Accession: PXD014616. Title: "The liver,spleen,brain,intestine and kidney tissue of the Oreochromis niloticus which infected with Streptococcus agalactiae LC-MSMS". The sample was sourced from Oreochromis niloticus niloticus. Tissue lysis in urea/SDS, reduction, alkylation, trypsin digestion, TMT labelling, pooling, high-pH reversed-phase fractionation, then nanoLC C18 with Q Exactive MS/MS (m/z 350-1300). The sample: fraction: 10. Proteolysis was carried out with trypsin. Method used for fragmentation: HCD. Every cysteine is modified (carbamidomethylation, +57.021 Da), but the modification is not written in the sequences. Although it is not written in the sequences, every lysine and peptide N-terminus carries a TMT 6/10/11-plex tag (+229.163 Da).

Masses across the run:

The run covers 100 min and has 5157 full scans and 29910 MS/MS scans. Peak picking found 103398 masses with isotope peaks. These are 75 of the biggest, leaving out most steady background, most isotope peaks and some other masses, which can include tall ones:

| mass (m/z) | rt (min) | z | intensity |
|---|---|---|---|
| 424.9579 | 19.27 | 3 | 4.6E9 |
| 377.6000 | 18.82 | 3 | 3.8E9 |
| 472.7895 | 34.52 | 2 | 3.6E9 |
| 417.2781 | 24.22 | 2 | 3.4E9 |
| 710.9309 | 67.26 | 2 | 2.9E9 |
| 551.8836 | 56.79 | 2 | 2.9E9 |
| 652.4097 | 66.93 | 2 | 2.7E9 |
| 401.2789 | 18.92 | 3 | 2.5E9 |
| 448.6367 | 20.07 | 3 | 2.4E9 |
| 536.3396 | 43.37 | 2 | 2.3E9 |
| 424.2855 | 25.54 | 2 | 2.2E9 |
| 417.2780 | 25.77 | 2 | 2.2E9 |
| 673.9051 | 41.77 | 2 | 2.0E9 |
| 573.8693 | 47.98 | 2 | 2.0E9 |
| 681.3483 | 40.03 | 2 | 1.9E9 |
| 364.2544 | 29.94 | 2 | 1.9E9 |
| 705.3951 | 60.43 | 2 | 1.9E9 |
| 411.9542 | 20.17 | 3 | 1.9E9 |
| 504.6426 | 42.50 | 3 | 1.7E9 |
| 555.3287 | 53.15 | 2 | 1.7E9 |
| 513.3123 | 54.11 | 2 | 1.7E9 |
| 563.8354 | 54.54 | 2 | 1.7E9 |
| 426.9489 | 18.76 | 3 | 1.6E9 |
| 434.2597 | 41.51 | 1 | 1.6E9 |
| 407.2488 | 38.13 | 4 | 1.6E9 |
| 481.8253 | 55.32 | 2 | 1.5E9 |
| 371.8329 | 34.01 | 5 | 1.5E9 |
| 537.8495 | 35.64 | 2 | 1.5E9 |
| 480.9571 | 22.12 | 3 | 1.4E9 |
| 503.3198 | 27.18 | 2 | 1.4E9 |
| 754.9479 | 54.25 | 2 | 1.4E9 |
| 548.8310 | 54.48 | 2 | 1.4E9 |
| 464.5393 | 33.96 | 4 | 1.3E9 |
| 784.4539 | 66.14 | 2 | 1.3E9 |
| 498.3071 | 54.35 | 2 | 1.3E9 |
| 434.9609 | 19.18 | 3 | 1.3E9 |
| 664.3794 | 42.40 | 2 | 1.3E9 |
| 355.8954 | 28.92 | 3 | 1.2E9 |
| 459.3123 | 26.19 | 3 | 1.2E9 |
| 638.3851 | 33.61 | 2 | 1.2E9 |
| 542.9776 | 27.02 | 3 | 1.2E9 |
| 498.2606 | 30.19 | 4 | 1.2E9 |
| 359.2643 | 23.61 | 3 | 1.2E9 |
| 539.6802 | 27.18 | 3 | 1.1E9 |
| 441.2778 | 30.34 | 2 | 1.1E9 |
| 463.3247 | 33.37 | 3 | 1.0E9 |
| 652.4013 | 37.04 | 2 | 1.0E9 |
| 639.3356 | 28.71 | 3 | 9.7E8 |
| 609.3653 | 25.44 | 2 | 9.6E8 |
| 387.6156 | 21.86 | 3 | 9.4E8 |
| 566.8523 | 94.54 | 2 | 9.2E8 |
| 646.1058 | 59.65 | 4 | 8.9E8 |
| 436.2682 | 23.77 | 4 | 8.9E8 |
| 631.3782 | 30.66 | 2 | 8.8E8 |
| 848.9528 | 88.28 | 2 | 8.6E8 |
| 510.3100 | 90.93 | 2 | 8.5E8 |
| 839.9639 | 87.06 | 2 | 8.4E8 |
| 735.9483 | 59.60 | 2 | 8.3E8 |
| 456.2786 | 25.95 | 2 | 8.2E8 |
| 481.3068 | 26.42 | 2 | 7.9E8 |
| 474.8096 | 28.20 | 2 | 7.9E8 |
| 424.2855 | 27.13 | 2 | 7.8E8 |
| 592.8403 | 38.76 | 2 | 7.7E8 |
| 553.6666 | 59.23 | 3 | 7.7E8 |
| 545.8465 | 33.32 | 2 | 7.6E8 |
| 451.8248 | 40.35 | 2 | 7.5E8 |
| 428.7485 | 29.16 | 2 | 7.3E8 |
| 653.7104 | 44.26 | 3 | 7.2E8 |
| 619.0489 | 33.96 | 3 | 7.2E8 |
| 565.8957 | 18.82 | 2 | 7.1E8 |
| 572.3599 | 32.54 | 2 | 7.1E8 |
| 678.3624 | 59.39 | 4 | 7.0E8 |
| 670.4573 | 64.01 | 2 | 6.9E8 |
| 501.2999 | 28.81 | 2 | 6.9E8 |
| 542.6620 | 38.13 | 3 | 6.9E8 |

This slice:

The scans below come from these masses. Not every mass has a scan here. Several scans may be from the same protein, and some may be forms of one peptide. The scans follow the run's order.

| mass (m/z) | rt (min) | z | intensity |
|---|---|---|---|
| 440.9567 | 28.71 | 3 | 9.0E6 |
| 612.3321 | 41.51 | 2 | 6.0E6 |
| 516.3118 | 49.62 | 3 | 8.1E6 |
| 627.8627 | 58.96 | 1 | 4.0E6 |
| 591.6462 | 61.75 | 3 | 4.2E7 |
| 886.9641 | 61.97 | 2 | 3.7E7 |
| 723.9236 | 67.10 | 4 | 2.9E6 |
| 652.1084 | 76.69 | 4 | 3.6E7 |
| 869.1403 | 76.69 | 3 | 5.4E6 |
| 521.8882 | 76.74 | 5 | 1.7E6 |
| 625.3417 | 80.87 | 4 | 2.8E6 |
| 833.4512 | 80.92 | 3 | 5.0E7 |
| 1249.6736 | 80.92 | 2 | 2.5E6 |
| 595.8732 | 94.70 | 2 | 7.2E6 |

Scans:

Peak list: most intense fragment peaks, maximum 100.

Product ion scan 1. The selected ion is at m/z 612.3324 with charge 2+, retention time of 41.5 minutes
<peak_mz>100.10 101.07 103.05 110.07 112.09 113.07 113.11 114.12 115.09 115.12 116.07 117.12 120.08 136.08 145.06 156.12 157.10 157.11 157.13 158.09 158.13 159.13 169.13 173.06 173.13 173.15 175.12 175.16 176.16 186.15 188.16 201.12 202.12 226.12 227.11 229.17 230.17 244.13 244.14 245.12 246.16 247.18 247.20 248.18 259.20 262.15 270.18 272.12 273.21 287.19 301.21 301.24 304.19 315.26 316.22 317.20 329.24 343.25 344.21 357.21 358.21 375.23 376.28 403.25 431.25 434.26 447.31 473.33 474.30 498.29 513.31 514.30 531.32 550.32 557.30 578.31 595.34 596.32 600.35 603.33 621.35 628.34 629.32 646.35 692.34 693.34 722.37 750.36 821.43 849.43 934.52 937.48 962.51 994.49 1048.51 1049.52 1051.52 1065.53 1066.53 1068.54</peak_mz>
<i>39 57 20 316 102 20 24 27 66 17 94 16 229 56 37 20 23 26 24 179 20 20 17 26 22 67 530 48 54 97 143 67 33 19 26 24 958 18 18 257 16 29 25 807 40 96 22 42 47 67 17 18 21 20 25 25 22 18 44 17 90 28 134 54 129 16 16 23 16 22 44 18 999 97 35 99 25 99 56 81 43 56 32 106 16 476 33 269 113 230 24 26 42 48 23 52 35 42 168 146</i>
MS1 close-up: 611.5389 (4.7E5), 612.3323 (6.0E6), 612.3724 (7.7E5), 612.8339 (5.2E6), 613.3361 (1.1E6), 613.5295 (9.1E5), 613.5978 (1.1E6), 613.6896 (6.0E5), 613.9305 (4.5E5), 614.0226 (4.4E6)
Interpretation: GGSFN[+0.9840]GVISR
P(correct): 0.99
Runners-up: n/a
Source protein: Dynamin N-terminal domain-containing protein (LOC102082057, I3KDY7)
Explained peaks: 112.09 (immonium R-17); 120.08 (immonium F); 145.06 (int. GS); 157.10 (int. GV); 157.11 (y(1)-18); 158.09 (y(1)-17); 173.06 (int. N[+0.9840]G); 173.13 (int. IS-28); 175.12 (y(1)); 201.12 (int. IS); 230.17 (intact tag); 244.14 (y(2)-18); 245.12 (y(2)-17); 259.20 (a(1)); 262.15 (y(2)); 270.18 (int. GVI); 272.12 (int. N[+0.9840]GV); 287.19 (b(1)); 316.22 (a(2)); 344.21 (b(2)); 357.21 (int. GVIS); 358.21 (y(3)-17); 375.23 (y(3)); 403.25 (a(3)); 431.25 (b(3)); 474.30 (y(4)); 513.31 (y(5)-18); 514.30 (y(5)-17); 531.32 (y(5)); 550.32 (a(4)); 578.31 (b(4)); 603.33 (precursor-18^2); 628.34 (y(6)-18); 629.32 (y(6)-17); 646.35 (y(6)); 693.34 (b(5)); 722.37 (a(6)); 750.36 (b(6)); 821.43 (a(7)); 849.43 (b(7)); 934.52 (a(8)); 937.48 (y(9)); 962.51 (b(8))

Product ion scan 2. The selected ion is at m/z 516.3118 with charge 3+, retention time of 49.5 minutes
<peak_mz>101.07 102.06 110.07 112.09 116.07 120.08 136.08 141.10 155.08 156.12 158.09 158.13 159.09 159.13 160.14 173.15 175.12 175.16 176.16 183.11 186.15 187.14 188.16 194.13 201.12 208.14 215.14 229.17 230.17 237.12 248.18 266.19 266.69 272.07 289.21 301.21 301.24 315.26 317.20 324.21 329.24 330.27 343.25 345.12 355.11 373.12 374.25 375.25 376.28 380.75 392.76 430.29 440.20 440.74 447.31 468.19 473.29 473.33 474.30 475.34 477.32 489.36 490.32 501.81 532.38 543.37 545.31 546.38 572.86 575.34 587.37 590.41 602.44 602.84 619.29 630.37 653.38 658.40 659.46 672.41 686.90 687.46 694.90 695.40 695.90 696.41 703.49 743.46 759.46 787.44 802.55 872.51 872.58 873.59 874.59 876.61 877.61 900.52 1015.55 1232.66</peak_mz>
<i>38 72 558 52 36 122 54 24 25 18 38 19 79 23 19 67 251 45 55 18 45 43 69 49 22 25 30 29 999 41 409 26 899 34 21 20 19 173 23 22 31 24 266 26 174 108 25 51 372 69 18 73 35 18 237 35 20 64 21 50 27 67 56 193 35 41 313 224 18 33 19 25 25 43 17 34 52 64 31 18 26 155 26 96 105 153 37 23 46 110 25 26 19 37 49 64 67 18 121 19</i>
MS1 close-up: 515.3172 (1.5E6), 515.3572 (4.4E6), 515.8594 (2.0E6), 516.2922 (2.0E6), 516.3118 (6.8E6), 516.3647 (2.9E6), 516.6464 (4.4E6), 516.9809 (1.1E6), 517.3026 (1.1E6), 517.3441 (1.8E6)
Interpretation: ISDLEIDKR
P(correct): 0.99
Runners-up: n/a
Source protein: Dynamin N-terminal domain-containing protein (LOC102082057, I3KDY7)
Explained peaks: 102.06 (immonium E); 112.09 (immonium R-17); 158.09 (y(1)-17); 175.12 (y(1)); 230.17 (intact tag); 266.69 (y(2)^2); 315.26 (a(1)); 324.21 (y(3)^2); 343.25 (b(1)); 380.75 (y(4)^2); 430.29 (b(2)); 501.81 (y(6)^2); 532.38 (y(2)); 545.31 (b(3)); 602.84 (y(8)^2); 630.37 (y(3)-17); 658.40 (b(4)); 686.90 (b(8)^2); 743.46 (y(4)-17); 787.44 (b(5)); 872.51 (y(5)-17); 900.52 (b(6)); 1015.55 (b(7))

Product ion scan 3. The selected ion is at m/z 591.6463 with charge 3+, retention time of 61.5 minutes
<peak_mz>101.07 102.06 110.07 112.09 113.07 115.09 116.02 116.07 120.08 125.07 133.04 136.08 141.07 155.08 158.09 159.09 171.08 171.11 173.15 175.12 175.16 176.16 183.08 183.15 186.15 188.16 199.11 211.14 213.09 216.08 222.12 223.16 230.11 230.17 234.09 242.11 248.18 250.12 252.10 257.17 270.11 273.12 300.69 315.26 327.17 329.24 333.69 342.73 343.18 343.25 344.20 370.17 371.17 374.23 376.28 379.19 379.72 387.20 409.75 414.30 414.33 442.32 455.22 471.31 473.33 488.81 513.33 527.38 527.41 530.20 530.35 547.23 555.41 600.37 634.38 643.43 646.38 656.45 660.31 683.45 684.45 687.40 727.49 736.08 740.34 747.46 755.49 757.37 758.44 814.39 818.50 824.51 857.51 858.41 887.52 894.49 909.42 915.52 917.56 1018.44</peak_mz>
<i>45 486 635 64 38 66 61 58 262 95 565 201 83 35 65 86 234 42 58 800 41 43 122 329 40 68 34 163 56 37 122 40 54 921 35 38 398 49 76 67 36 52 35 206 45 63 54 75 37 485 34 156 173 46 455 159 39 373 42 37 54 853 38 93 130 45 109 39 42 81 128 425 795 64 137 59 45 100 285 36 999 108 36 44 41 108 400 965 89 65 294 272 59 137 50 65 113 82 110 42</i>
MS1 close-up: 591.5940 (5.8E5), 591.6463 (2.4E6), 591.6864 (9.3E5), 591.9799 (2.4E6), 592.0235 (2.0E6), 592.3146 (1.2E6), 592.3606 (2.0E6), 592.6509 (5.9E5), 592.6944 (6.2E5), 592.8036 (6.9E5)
Interpretation: IVIEACTPLCPDR
P(correct): 0.99
Runners-up: n/a
Source protein: Cystatin domain-containing protein (LOC109194353, A0A669BRP4)
Explained peaks: 102.06 (immonium E); 112.09 (immonium R-17); 133.04 (immonium C(cam)); 158.09 (y(1)-17); 171.11 (int. TP-28); 175.12 (y(1)); 183.15 (int. PL-28); 199.11 (int. TP); 211.14 (int. PL); 213.09 (int. PD); 230.17 (intact tag); 273.12 (y(2)-17); 315.26 (a(1)); 343.25 (b(1)); 370.17 (y(3)-17); 371.17 (int. PLC); 379.19 (y(6)^2); 387.20 (y(3)); 414.33 (a(2)); 442.32 (b(2)); 527.41 (a(3)); 530.20 (y(4)-17); 547.23 (y(4)); 555.41 (b(3)); 656.45 (a(4)); 660.31 (y(5)); 684.45 (b(4)); 727.49 (a(5)); 740.34 (y(6)-17); 755.49 (b(5)); 757.37 (y(6)); 858.41 (y(7)); 887.52 (a(6)); 915.52 (b(6)); 1018.44 (y(8))

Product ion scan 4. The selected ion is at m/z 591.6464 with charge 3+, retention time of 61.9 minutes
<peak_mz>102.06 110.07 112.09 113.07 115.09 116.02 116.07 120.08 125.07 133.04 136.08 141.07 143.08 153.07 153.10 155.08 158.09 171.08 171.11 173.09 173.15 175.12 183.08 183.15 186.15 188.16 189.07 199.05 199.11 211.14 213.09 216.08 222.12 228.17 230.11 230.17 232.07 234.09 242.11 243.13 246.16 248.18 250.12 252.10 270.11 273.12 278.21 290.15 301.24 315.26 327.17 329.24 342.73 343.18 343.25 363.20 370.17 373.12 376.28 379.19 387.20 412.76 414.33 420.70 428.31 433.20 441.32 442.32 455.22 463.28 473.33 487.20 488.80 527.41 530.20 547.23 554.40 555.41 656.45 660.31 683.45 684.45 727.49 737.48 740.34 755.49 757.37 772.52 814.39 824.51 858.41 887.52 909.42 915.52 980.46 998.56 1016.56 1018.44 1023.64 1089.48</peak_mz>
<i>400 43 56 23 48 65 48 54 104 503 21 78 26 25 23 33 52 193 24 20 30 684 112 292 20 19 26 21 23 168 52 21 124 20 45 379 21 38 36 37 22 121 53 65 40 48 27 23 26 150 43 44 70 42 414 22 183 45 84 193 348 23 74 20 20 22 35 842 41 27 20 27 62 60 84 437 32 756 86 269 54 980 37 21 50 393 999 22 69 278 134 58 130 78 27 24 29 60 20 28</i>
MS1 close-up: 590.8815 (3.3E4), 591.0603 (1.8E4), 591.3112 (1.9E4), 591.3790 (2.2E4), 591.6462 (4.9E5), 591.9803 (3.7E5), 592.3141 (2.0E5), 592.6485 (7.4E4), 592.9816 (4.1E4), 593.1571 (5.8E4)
Same precursor as scan 3 and at about the same time. Recurring here: scan 3's y(1), y(3), y(4), y(5), y(6), y(6)^2, y(7) and y(8).
Interpretation: IVIEACTPLCPDR
P(correct): 0.99
Runners-up: n/a
Source protein: Cystatin domain-containing protein (LOC109194353, A0A669BRP4)
Explained peaks: 102.06 (immonium E); 112.09 (immonium R-17); 133.04 (immonium C(cam)); 158.09 (y(1)-17); 171.11 (int. TP-28); 175.12 (y(1)); 183.15 (int. PL-28); 199.11 (int. TP); 211.14 (int. PL); 213.09 (int. PD); 230.17 (intact tag); 232.07 (int. AC); 243.13 (int. IE); 273.12 (y(2)-17); 290.15 (y(2)); 315.26 (a(1)); 343.25 (b(1)); 370.17 (y(3)-17); 373.12 (int. CPD); 379.19 (y(6)^2); 387.20 (y(3)); 414.33 (a(2)); 420.70 (y(7)-18^2); 442.32 (b(2)); 527.41 (a(3)); 530.20 (y(4)-17); 547.23 (y(4)); 555.41 (b(3)); 656.45 (a(4)); 660.31 (y(5)); 684.45 (b(4)); 727.49 (a(5)); 737.48 (b(5)-18); 740.34 (y(6)-17); 755.49 (b(5)); 757.37 (y(6)); 858.41 (y(7)); 887.52 (a(6)); 915.52 (b(6)); 998.56 (b(7)-18); 1016.56 (b(7)); 1018.44 (y(8)); 1089.48 (y(9))

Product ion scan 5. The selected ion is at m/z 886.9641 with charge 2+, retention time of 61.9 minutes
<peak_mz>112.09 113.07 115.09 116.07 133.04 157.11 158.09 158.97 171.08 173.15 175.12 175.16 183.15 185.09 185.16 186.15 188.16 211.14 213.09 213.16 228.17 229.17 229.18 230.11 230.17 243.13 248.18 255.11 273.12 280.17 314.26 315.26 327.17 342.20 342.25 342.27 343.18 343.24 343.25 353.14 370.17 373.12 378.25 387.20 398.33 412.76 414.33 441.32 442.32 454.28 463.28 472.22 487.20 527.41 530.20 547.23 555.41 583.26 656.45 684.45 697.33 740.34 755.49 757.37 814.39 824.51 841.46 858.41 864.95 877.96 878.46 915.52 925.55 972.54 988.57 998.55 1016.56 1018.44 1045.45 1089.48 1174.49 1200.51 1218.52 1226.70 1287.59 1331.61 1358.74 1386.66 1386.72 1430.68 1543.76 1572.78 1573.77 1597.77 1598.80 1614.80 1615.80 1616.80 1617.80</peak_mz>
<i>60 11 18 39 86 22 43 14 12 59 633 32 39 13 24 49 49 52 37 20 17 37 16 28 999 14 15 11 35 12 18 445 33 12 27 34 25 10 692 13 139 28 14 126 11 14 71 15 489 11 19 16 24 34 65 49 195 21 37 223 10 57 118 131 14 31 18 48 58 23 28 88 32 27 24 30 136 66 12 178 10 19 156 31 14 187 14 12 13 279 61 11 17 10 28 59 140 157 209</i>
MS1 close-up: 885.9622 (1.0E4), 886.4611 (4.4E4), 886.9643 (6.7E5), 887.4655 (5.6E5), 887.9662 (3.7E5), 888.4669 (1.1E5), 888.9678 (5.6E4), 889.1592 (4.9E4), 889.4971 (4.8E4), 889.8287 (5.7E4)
The same neutral mass as scan 3, at another charge and at about the same time. The peaks in common include scan 3's b(5), b(6), y(1), y(3), y(4), y(6), y(7) and y(8).
Interpretation: IVIEACTPLCPDR
P(correct): 0.99
Runners-up: n/a
Source protein: Cystatin domain-containing protein (LOC109194353, A0A669BRP4)
Explained peaks: 112.09 (immonium R-17); 133.04 (immonium C(cam)); 157.11 (y(1)-18); 158.09 (y(1)-17); 175.12 (y(1)); 183.15 (int. PL-28); 185.09 (int. PD-28); 185.16 (int. VI-28); 211.14 (int. PL); 213.09 (int. PD); 213.16 (int. VI); 230.17 (intact tag); 243.13 (int. IE); 273.12 (y(2)-17); 315.26 (a(1)); 342.20 (int. VIE); 343.25 (b(1)); 370.17 (y(3)-17); 373.12 (int. CPD); 387.20 (y(3)); 414.33 (a(2)); 442.32 (b(2)); 472.22 (int. CTPL); 527.41 (a(3)); 530.20 (y(4)-17); 547.23 (y(4)); 555.41 (b(3)); 583.26 (int. PLCPD); 656.45 (a(4)); 684.45 (b(4)); 740.34 (y(6)-17); 755.49 (b(5)); 757.37 (y(6)); 858.41 (y(7)); 877.96 (precursor-18^2); 878.46 (precursor-17^2); 915.52 (b(6)); 988.57 (a(7)); 998.55 (b(7)-18); 1016.56 (b(7)); 1018.44 (y(8)); 1089.48 (y(9)); 1200.51 (y(10)-18); 1218.52 (y(10)); 1226.70 (b(9)); 1331.61 (y(11)); 1358.74 (a(10)); 1386.72 (b(10)); 1430.68 (y(12)); 1598.80 (b(12))

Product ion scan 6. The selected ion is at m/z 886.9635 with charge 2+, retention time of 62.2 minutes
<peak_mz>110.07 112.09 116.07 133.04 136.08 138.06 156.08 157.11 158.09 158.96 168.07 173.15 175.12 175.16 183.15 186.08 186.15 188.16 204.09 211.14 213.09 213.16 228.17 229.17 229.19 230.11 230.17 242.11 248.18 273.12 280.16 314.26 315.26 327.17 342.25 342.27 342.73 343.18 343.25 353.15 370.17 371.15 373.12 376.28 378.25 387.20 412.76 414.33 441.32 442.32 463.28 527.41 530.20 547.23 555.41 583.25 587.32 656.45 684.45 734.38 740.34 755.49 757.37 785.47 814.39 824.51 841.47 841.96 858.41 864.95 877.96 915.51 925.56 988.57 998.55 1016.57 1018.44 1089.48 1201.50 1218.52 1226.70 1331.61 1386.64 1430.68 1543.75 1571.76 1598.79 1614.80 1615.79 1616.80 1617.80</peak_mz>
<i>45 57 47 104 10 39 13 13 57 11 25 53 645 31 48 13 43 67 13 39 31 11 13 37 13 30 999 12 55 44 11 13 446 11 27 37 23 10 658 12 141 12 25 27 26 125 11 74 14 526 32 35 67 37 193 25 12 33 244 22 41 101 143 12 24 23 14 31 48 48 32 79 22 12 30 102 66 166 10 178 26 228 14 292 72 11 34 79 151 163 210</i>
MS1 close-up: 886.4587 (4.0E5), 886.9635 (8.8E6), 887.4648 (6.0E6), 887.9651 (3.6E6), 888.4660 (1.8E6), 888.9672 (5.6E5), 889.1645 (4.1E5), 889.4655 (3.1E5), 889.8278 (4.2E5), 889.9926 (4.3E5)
The same precursor as scan 5 and at about the same time. Recurring here: scan 5's y(4), y(6), y(7), y(8), y(9), y(10), y(11) and y(12).
Interpretation: IVIEACTPLCPDR
P(correct): 0.99
Runners-up: n/a
Source protein: Cystatin domain-containing protein (LOC109194353, A0A669BRP4)
Explained peaks: 112.09 (immonium R-17); 133.04 (immonium C(cam)); 157.11 (y(1)-18); 158.09 (y(1)-17); 175.12 (y(1)); 183.15 (int. PL-28); 211.14 (int. PL); 213.09 (int. PD); 213.16 (int. VI); 230.17 (intact tag); 273.12 (y(2)-17); 315.26 (a(1)); 343.25 (b(1)); 370.17 (y(3)-17); 373.12 (int. CPD); 387.20 (y(3)); 414.33 (a(2)); 442.32 (b(2)); 527.41 (a(3)); 530.20 (y(4)-17); 547.23 (y(4)); 555.41 (b(3)); 583.25 (int. PLCPD); 656.45 (a(4)); 684.45 (b(4)); 740.34 (y(6)-17); 755.49 (b(5)); 757.37 (y(6)); 858.41 (y(7)); 877.96 (precursor-18^2); 915.51 (b(6)); 988.57 (a(7)); 998.55 (b(7)-18); 1016.57 (b(7)); 1018.44 (y(8)); 1089.48 (y(9)); 1201.50 (y(10)-17); 1218.52 (y(10)); 1226.70 (b(9)); 1331.61 (y(11)); 1430.68 (y(12))

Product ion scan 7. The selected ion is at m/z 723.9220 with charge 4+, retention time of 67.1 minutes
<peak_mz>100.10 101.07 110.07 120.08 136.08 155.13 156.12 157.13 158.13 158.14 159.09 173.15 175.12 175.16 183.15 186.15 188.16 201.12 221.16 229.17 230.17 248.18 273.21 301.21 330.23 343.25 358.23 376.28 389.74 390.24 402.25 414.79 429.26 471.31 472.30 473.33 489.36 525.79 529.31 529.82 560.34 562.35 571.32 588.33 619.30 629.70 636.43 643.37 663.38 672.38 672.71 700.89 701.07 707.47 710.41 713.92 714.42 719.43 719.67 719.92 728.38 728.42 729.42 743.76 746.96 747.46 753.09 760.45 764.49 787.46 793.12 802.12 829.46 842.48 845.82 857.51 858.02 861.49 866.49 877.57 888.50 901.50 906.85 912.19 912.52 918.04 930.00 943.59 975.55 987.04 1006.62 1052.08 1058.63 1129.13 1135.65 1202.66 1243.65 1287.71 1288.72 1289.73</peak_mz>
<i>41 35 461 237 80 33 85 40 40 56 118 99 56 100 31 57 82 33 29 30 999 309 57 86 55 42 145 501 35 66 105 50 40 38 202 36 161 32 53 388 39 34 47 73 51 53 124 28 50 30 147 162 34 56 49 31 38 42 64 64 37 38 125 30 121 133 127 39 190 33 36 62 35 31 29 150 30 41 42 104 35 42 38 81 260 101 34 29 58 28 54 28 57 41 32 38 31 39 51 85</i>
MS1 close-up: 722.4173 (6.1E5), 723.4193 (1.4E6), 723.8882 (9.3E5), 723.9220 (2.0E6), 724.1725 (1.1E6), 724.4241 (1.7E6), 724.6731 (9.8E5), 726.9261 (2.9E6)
Interpretation: QIKDDINDKEELGAFIK
P(correct): 0.99
Runners-up: n/a
Source protein: Dynamin N-terminal domain-containing protein (LOC102082057, I3KDY7)
Explained peaks: 101.07 (immonium Q); 120.08 (immonium F); 230.17 (intact tag); 330.23 (a(1)); 358.23 (b(1)); 376.28 (y(1)); 414.79 (b(3)^2); 471.31 (b(2)); 472.30 (b(4)^2); 489.36 (y(2)); 529.82 (b(5)^2); 629.70 (b(10)^3); 636.43 (y(3)); 643.37 (b(7)^2); 672.71 (b(11)^3); 700.89 (b(8)^2); 707.47 (y(4)); 710.41 (b(12)^3); 719.43 (precursor-18^4); 719.67 (precursor-17^4); 719.92 (precursor-17^4 isotope); 729.42 (b(13)^3); 746.96 (y(9)^2); 747.46 (y(5)-17); 753.09 (b(14)^3); 764.49 (y(5)); 802.12 (b(15)^3); 845.82 (y(16)^3); 861.49 (y(11)^2); 877.57 (y(6)); 918.04 (y(12)^2); 943.59 (b(4)); 975.55 (y(13)^2); 1006.62 (y(7)); 1058.63 (b(5)); 1129.13 (b(14)^2); 1135.65 (y(8)); 1202.66 (b(15)^2)

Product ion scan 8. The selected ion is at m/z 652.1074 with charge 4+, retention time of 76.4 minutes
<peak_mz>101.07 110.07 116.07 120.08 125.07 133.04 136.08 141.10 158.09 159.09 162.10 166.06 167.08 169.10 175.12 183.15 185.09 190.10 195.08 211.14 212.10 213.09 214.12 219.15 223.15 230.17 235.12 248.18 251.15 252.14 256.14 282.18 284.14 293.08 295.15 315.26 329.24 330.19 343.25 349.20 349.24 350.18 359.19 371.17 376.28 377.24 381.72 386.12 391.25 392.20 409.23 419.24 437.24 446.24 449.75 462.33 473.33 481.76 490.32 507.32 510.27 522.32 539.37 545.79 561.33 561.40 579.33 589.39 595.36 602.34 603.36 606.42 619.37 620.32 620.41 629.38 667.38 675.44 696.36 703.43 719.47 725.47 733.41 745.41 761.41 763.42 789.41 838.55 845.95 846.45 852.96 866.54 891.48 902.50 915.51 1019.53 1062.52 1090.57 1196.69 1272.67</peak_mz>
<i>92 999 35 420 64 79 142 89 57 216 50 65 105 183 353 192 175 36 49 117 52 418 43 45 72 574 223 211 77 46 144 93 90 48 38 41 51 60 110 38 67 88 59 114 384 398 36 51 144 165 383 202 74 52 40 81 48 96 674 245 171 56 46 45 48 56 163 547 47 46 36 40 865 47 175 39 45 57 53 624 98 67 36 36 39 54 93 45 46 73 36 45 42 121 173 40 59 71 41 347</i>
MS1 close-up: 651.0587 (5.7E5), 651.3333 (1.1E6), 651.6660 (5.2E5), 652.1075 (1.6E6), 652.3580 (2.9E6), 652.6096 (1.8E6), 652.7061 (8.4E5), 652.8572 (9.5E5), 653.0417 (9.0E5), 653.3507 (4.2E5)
Interpretation: FLVNPDPALHPICPWPLPHR
P(correct): 0.99
Runners-up: n/a
Source protein: Cystatin domain-containing protein (LOC109194353, A0A669BRP4)
Explained peaks: 110.07 (immonium H); 120.08 (immonium F); 133.04 (immonium C(cam)); 141.10 (int. PA-28); 158.09 (y(1)-17); 159.09 (immonium W); 169.10 (int. PA); 175.12 (y(1)); 183.15 (int. PI-28); 185.09 (int. PD-28); 211.14 (int. PI); 212.10 (int. NP); 213.09 (int. PD); 214.12 (int. VN); 223.15 (int. LH-28); 230.17 (intact tag); 235.12 (int. HP); 251.15 (int. LH); 256.14 (int. PW-28); 282.18 (int. PAL); 284.14 (int. PW); 295.15 (y(2)-17); 349.24 (a(1)); 371.17 (int. PIC); 377.24 (b(1)); 392.20 (y(3)-17); 409.23 (y(3)); 419.24 (int. PALH); 462.33 (a(2)); 490.32 (b(2)); 522.32 (y(4)); 561.40 (a(3)); 589.39 (b(3)); 602.34 (y(5)-17); 619.37 (y(5)); 629.38 (int. PALHPI); 667.38 (b(10)^2); 675.44 (a(4)); 703.43 (b(4)); 845.95 (y(14)^2); 846.45 (y(14)^2 isotope); 902.50 (y(7)); 915.51 (b(6)); 1062.52 (y(8)); 1090.57 (b(17)-17^2); 1196.69 (b(9)); 1272.67 (y(10))

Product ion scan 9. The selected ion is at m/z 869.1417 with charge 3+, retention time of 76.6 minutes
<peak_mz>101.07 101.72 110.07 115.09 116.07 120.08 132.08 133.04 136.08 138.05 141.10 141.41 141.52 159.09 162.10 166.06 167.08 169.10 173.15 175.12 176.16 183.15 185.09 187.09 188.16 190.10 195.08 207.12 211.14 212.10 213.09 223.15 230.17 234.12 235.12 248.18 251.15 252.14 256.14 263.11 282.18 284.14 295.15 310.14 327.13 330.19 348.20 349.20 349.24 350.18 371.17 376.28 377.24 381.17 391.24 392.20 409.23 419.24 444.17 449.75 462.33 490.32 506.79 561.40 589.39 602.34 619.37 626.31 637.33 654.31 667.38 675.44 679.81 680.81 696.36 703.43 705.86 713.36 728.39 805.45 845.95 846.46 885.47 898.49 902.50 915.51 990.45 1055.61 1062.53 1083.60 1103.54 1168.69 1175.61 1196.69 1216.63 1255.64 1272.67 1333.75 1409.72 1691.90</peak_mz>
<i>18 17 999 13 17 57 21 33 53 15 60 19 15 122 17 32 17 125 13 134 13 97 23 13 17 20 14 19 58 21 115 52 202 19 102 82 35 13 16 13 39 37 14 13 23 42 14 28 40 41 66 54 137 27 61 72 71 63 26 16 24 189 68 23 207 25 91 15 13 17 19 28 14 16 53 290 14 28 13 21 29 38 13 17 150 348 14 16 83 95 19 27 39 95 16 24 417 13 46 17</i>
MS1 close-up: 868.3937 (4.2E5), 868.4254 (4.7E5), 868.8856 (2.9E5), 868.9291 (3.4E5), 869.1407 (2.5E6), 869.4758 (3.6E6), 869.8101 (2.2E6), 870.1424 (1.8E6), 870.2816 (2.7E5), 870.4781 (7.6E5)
The same neutral mass as scan 8, in a different charge state and at about the same time. The peaks in common include that scan's b(10)^2, y(1), y(3), y(5), y(7), y(8), y(10) and y(14)^2.
Interpretation: FLVNPDPALHPICPWPLPHR
P(correct): 0.99
Runners-up: n/a
Source protein: Cystatin domain-containing protein (LOC109194353, A0A669BRP4)
Explained peaks: 110.07 (immonium H); 120.08 (immonium F); 133.04 (immonium C(cam)); 141.10 (int. PA-28); 159.09 (immonium W); 169.10 (int. PA); 175.12 (y(1)); 183.15 (int. PI-28); 185.09 (int. PD-28); 207.12 (int. HP-28); 211.14 (int. PI); 212.10 (int. NP); 213.09 (int. PD); 223.15 (int. LH-28); 230.17 (intact tag); 235.12 (int. HP); 251.15 (int. LH); 256.14 (int. PW-28); 282.18 (int. PAL); 284.14 (int. PW); 295.15 (y(2)-17); 310.14 (int. PDP); 327.13 (int. NPD); 348.20 (int. LHP); 349.24 (a(1)); 371.17 (int. PIC); 377.24 (b(1)); 381.17 (int. PDPA); 392.20 (y(3)-17); 409.23 (y(3)); 419.24 (int. PALH); 444.17 (int. CPW); 462.33 (a(2)); 490.32 (b(2)); 561.40 (a(3)); 589.39 (b(3)); 602.34 (y(5)-17); 619.37 (y(5)); 654.31 (int. PICPW); 667.38 (b(10)^2); 675.44 (a(4)); 703.43 (b(4)); 728.39 (int. PWPLPH); 805.45 (y(6)); 845.95 (y(14)^2); 846.46 (y(14)^2 isotope); 885.47 (y(7)-17); 898.49 (b(6)-17); 902.50 (y(7)); 915.51 (b(6)); 1055.61 (a(8)); 1062.53 (y(8)); 1083.60 (b(8)); 1168.69 (a(9)); 1175.61 (y(9)); 1196.69 (b(9)); 1255.64 (y(10)-17); 1272.67 (y(10)); 1333.75 (b(10)); 1409.72 (y(11))

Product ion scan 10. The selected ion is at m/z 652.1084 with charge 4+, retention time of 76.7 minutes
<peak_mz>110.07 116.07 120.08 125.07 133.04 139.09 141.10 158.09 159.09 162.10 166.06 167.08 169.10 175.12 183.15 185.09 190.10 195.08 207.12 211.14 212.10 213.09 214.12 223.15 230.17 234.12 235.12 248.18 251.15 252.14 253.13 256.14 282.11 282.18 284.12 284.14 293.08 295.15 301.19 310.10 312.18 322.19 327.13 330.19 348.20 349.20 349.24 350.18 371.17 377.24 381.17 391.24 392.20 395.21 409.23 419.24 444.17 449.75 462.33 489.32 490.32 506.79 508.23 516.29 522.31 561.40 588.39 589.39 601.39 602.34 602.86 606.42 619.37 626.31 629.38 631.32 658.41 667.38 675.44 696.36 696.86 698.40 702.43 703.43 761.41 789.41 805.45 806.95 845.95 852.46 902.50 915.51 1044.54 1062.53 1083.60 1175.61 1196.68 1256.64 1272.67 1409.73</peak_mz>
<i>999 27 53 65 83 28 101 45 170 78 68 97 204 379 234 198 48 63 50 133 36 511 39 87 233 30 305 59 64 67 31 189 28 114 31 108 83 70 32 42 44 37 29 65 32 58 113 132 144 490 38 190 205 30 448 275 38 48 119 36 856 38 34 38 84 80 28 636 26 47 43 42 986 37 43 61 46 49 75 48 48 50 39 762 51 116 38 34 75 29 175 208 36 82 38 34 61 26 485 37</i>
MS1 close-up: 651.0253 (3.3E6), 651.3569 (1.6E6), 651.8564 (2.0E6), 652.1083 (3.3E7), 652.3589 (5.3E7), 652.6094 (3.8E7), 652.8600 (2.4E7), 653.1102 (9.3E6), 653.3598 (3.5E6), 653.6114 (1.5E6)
Same neutral mass as scan 9, in a different charge state and at about the same time. Shared peaks include that scan's y(5), y(6), y(7), y(8), y(9), y(10), y(11) and y(14)^2.
Interpretation: FLVNPDPALHPICPWPLPHR
P(correct): 0.99
Runners-up: n/a
Source protein: Cystatin domain-containing protein (LOC109194353, A0A669BRP4)
Explained peaks: 110.07 (immonium H); 120.08 (immonium F); 133.04 (immonium C(cam)); 141.10 (int. PA-28); 158.09 (y(1)-17); 159.09 (immonium W); 169.10 (int. PA); 175.12 (y(1)); 183.15 (int. PI-28); 185.09 (int. PD-28); 207.12 (int. HP-28); 211.14 (int. PI); 212.10 (int. NP); 213.09 (int. PD); 214.12 (int. VN); 223.15 (int. LH-28); 230.17 (intact tag); 235.12 (int. HP); 251.15 (int. LH); 256.14 (int. PW-28); 282.18 (int. PAL); 284.12 (int. DPA); 284.14 (int. PW); 295.15 (y(2)-17); 312.18 (y(2)); 322.19 (int. ALH); 327.13 (int. NPD); 348.20 (int. LHP); 349.24 (a(1)); 371.17 (int. PIC); 377.24 (b(1)); 381.17 (int. PDPA); 392.20 (y(3)-17); 409.23 (y(3)); 419.24 (int. PALH); 444.17 (int. CPW); 462.33 (a(2)); 490.32 (b(2)); 508.23 (int. HPIC); 516.29 (int. PALHP); 522.31 (y(4)); 561.40 (a(3)); 589.39 (b(3)); 602.34 (y(5)-17); 619.37 (y(5)); 629.38 (int. PALHPI); 631.32 (int. PDPALH); 667.38 (b(10)^2); 675.44 (a(4)); 703.43 (b(4)); 805.45 (y(6)); 845.95 (y(14)^2); 852.46 (b(13)^2); 902.50 (y(7)); 915.51 (b(6)); 1062.53 (y(8)); 1083.60 (b(8)); 1175.61 (y(9)); 1196.68 (b(9)); 1272.67 (y(10)); 1409.73 (y(11))

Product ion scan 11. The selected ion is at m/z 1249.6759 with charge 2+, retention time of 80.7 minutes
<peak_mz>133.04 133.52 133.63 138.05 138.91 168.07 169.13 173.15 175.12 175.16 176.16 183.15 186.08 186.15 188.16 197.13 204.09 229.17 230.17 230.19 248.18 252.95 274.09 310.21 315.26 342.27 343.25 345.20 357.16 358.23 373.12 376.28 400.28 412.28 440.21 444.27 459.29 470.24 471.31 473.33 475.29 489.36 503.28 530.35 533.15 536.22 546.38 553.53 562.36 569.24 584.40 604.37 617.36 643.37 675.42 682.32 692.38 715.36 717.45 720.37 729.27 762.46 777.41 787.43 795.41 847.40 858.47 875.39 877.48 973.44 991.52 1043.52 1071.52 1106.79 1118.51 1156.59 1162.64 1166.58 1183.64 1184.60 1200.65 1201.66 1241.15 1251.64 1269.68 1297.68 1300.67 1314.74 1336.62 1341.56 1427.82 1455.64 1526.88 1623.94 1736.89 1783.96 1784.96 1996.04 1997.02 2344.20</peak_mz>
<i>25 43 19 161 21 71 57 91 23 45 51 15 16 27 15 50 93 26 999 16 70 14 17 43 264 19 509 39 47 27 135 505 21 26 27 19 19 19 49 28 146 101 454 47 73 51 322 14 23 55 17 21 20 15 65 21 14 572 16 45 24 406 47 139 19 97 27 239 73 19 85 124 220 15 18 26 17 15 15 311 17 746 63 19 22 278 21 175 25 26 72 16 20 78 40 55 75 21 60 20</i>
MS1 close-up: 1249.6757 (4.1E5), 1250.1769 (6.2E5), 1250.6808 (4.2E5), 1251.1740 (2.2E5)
Interpretation: ICPDCPVLLPLNDSEGLK
P(correct): 0.99
Runners-up: n/a
Source protein: Cystatin domain-containing protein (LOC109194353, A0A669BRP4)
Explained peaks: 133.04 (immonium C(cam)); 169.13 (int. PV-28); 197.13 (int. PV); 230.17 (intact tag); 310.21 (int. PVL); 315.26 (a(1)); 343.25 (b(1)); 357.16 (int. CPV); 373.12 (int. CPD); 376.28 (y(1)); 440.21 (int. PLND); 470.24 (int. CPVL); 475.29 (a(2)); 489.36 (y(2)); 503.28 (b(2)); 533.15 (int. CPDC); 546.38 (y(3)); 569.24 (int. PDCPV); 675.42 (y(4)); 682.32 (int. PDCPVL); 715.36 (b(4)); 762.46 (y(5)); 847.40 (a(5)); 875.39 (b(5)); 877.48 (y(6)); 991.52 (y(7)); 1043.52 (a(7)); 1071.52 (b(7)); 1166.58 (b(8)-18); 1183.64 (y(9)-18); 1184.60 (b(8)); 1201.66 (y(9)); 1241.15 (precursor-17^2); 1269.68 (a(9)); 1297.68 (b(9)); 1314.74 (y(10)); 1427.82 (y(11)); 1736.89 (b(13)); 1996.04 (y(16))

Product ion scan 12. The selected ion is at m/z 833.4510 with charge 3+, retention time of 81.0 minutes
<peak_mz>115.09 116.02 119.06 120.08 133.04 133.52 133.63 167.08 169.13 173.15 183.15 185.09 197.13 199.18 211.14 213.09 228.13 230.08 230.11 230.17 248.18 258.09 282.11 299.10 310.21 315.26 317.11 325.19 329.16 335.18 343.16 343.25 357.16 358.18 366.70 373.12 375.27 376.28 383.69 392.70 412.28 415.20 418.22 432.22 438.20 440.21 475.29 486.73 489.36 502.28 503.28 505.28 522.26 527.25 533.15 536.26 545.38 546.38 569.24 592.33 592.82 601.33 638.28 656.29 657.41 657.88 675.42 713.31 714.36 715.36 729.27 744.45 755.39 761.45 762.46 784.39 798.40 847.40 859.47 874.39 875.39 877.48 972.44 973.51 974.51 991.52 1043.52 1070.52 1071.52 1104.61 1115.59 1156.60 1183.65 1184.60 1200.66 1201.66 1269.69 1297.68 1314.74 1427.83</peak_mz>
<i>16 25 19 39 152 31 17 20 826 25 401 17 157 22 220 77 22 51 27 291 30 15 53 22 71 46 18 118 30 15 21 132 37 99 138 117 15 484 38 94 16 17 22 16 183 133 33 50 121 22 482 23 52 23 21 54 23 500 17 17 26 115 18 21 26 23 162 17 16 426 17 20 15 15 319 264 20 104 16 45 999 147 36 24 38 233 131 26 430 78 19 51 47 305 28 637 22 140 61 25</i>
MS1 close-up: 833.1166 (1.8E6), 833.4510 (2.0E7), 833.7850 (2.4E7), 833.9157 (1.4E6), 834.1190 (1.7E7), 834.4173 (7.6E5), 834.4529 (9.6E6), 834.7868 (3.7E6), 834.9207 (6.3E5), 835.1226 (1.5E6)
Same neutral mass as scan 11, at another charge and at about the same time. The peaks in common include scan 11's y(3), y(4), y(5), y(6), y(7), y(9), y(10) and y(11).
Interpretation: ICPDCPVLLPLNDSEGLK
P(correct): 0.99
Runners-up: n/a
Source protein: Cystatin domain-containing protein (LOC109194353, A0A669BRP4)
Explained peaks: 133.04 (immonium C(cam)); 169.13 (int. PV-28); 183.15 (int. LP-28); 185.09 (int. PD-28); 197.13 (int. PV); 211.14 (int. LP); 213.09 (int. PD); 228.13 (int. LN); 230.08 (int. ND); 230.17 (intact tag); 258.09 (int. CP); 299.10 (int. NDS-18); 310.21 (int. PVL); 315.26 (a(1)); 317.11 (int. NDS); 325.19 (int. PLN); 343.16 (int. LND); 343.25 (b(1)); 357.16 (int. CPV); 373.12 (int. CPD); 376.28 (y(1)); 440.21 (int. PLND); 475.29 (a(2)); 489.36 (y(2)); 503.28 (b(2)); 527.25 (int. PLNDS); 533.15 (int. CPDC); 546.38 (y(3)); 569.24 (int. PDCPV); 592.33 (y(9)-18^2); 592.82 (y(9)-17^2); 601.33 (y(9)^2); 656.29 (int. PLNDSE); 657.41 (y(4)-18); 657.88 (y(10)^2); 675.42 (y(4)); 715.36 (b(4)); 744.45 (y(5)-18); 762.46 (y(5)); 847.40 (a(5)); 859.47 (y(6)-18); 875.39 (b(5)); 877.48 (y(6)); 973.51 (y(7)-18); 974.51 (y(7)-17); 991.52 (y(7)); 1043.52 (a(7)); 1071.52 (b(7)); 1104.61 (y(8)); 1156.60 (a(8)); 1183.65 (y(9)-18); 1184.60 (b(8)); 1201.66 (y(9)); 1269.69 (a(9)); 1297.68 (b(9)); 1314.74 (y(10)); 1427.83 (y(11))

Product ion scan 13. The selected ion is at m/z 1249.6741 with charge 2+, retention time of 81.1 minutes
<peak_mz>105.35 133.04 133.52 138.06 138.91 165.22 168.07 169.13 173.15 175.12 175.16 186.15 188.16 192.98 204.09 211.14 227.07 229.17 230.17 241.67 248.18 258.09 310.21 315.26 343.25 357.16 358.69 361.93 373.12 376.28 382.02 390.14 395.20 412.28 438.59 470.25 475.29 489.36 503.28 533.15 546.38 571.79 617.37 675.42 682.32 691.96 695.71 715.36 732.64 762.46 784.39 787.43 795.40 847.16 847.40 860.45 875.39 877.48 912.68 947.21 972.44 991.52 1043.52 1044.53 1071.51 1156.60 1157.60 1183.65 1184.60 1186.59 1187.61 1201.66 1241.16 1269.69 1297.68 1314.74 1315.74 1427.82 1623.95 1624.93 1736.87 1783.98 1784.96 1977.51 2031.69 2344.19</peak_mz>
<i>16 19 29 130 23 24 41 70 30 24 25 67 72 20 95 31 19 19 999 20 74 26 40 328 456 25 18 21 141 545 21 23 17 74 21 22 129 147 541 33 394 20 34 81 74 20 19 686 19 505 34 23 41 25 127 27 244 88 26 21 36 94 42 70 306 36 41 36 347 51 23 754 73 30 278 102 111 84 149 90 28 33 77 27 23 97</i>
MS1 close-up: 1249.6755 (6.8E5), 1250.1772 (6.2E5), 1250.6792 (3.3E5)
The same neutral mass as scan 12, at another charge and at about the same time. Shared peaks include that scan's y(2), y(3), y(4), y(5), y(6), y(7), y(9) and y(10).
Interpretation: ICPDCPVLLPLNDSEGLK
P(correct): 0.99
Runners-up: n/a
Source protein: Cystatin domain-containing protein (LOC109194353, A0A669BRP4)
Explained peaks: 133.04 (immonium C(cam)); 211.14 (int. LP); 230.17 (intact tag); 258.09 (int. CP); 310.21 (int. PVL); 315.26 (a(1)); 343.25 (b(1)); 357.16 (int. CPV); 373.12 (int. CPD); 376.28 (y(1)); 470.25 (int. CPVL); 475.29 (a(2)); 489.36 (y(2)); 503.28 (b(2)); 533.15 (int. CPDC); 546.38 (y(3)); 675.42 (y(4)); 682.32 (int. PDCPVL); 715.36 (b(4)); 762.46 (y(5)); 847.40 (a(5)); 875.39 (b(5)); 877.48 (y(6)); 972.44 (b(6)); 991.52 (y(7)); 1043.52 (a(7)); 1071.51 (b(7)); 1156.60 (a(8)); 1157.60 (a(8) isotope); 1183.65 (y(9)-18); 1184.60 (b(8)); 1201.66 (y(9)); 1241.16 (precursor-17^2); 1269.69 (a(9)); 1297.68 (b(9)); 1314.74 (y(10)); 1315.74 (y(10) isotope); 1623.95 (y(13)); 1783.98 (y(14))

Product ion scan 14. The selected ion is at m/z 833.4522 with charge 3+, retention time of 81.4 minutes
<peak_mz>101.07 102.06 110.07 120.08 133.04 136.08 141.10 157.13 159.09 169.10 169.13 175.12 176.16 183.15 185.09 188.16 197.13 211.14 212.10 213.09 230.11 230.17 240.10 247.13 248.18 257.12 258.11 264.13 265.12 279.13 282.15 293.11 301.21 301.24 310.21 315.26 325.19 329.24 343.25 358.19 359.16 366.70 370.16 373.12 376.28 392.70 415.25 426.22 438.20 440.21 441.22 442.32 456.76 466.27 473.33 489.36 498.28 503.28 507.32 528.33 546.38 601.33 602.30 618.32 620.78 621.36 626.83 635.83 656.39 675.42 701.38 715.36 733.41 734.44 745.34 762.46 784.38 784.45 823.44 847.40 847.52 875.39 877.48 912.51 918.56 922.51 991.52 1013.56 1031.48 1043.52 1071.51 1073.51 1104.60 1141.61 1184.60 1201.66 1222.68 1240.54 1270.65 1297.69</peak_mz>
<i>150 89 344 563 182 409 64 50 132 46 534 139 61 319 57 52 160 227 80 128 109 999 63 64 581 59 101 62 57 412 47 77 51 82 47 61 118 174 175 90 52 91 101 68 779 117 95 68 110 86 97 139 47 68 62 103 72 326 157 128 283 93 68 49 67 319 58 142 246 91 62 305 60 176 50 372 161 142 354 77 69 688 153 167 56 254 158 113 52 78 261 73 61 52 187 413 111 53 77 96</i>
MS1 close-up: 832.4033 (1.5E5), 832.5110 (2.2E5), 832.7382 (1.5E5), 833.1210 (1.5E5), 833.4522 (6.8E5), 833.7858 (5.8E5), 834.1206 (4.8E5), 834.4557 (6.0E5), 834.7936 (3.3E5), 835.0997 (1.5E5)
Same neutral mass as scan 13, in a different charge state and at about the same time. The peaks in common include that scan's y(1), y(2), y(3), y(4), y(5), y(6), y(7) and y(9).
Interpretation: ICPDCPVLLPLNDSEGLK
P(correct): 0.99
Runners-up: n/a
Source protein: Cystatin domain-containing protein (LOC109194353, A0A669BRP4)
Explained peaks: 102.06 (immonium E); 133.04 (immonium C(cam)); 230.17 (intact tag); 310.21 (int. PVL); 315.26 (a(1)); 325.19 (int. PLN); 343.25 (b(1)); 373.12 (int. CPD); 376.28 (y(1)); 440.21 (int. PLND); 489.36 (y(2)); 503.28 (b(2)); 546.38 (y(3)); 601.33 (y(9)^2); 675.42 (y(4)); 715.36 (b(4)); 762.46 (y(5)); 847.40 (a(5)); 875.39 (b(5)); 877.48 (y(6)); 991.52 (y(7)); 1043.52 (a(7)); 1071.51 (b(7)); 1104.60 (y(8)); 1184.60 (b(8)); 1201.66 (y(9)); 1297.69 (b(9))

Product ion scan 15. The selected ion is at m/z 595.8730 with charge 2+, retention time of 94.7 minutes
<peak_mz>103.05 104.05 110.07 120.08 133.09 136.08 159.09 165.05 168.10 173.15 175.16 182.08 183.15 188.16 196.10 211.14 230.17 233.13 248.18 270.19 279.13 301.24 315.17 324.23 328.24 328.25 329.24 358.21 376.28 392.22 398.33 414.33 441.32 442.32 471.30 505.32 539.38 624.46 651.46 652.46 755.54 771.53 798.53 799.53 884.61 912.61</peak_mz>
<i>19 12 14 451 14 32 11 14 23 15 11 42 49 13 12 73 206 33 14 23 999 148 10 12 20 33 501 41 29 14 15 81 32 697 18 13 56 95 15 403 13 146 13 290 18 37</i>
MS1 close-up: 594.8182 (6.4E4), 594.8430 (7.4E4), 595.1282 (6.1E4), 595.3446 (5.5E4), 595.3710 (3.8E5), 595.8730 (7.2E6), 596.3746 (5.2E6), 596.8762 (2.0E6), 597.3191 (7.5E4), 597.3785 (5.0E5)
Interpretation: VIPLFLPY
P(correct): 0.99
Runners-up: n/a
Source protein: Alcohol dehydrogenase 6 (LOC100706008, A0A669EGP6)
Explained peaks: 120.08 (immonium F); 136.08 (immonium Y); 182.08 (y(1)); 183.15 (int. IP-28); 211.14 (int. IP); 230.17 (intact tag); 279.13 (y(2)); 301.24 (a(1)); 324.23 (int. IPL); 329.24 (b(1)); 358.21 (int. PLF); 392.22 (y(3)); 414.33 (a(2)); 442.32 (b(2)); 471.30 (int. IPLF); 539.38 (b(3)); 624.46 (a(4)); 652.46 (b(4)); 771.53 (a(5)); 799.53 (b(5)); 884.61 (a(6)); 912.61 (b(6))

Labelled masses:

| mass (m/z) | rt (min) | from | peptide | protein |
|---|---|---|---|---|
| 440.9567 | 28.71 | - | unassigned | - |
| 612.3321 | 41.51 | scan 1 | GGSFN[+0.9840]GVISR | Dynamin N-terminal domain-containing protein (I3KDY7) |
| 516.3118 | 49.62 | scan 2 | ISDLEIDKR | Dynamin N-terminal domain-containing protein (I3KDY7) |
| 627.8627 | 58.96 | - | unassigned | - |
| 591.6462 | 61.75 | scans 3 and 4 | IVIEACTPLCPDR | Cystatin domain-containing protein (A0A669BRP4) |
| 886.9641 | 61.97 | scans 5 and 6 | IVIEACTPLCPDR | Cystatin domain-containing protein (A0A669BRP4) |
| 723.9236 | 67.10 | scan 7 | QIKDDINDKEELGAFIK | Dynamin N-terminal domain-containing protein (I3KDY7) |
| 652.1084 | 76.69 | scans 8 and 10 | FLVNPDPALHPICPWPLPHR | Cystatin domain-containing protein (A0A669BRP4) |
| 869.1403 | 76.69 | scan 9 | FLVNPDPALHPICPWPLPHR | Cystatin domain-containing protein (A0A669BRP4) |
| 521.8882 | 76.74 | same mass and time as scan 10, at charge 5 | FLVNPDPALHPICPWPLPHR | Cystatin domain-containing protein (A0A669BRP4) |
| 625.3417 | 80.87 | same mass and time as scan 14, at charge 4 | ICPDCPVLLPLNDSEGLK | Cystatin domain-containing protein (A0A669BRP4) |
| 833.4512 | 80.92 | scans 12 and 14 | ICPDCPVLLPLNDSEGLK | Cystatin domain-containing protein (A0A669BRP4) |
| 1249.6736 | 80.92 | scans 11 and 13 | ICPDCPVLLPLNDSEGLK | Cystatin domain-containing protein (A0A669BRP4) |
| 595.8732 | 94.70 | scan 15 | VIPLFLPY | Alcohol dehydrogenase 6 (A0A669EGP6) |

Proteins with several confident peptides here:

- Scans 1, 2 and 7: 3 peptides of Dynamin N-terminal domain-containing protein (LOC102082057, I3KDY7). These scans cover residues 147-163, 166-174 and 629-638 of its 799 residues.
- Scans 3, 4, 5, 6, 8, 9, 10, 11, 12, 13 and 14: 3 peptides of Cystatin domain-containing protein (LOC109194353, A0A669BRP4). These scans cover residues 80-97, 153-165 and 353-372 of its 375 residues.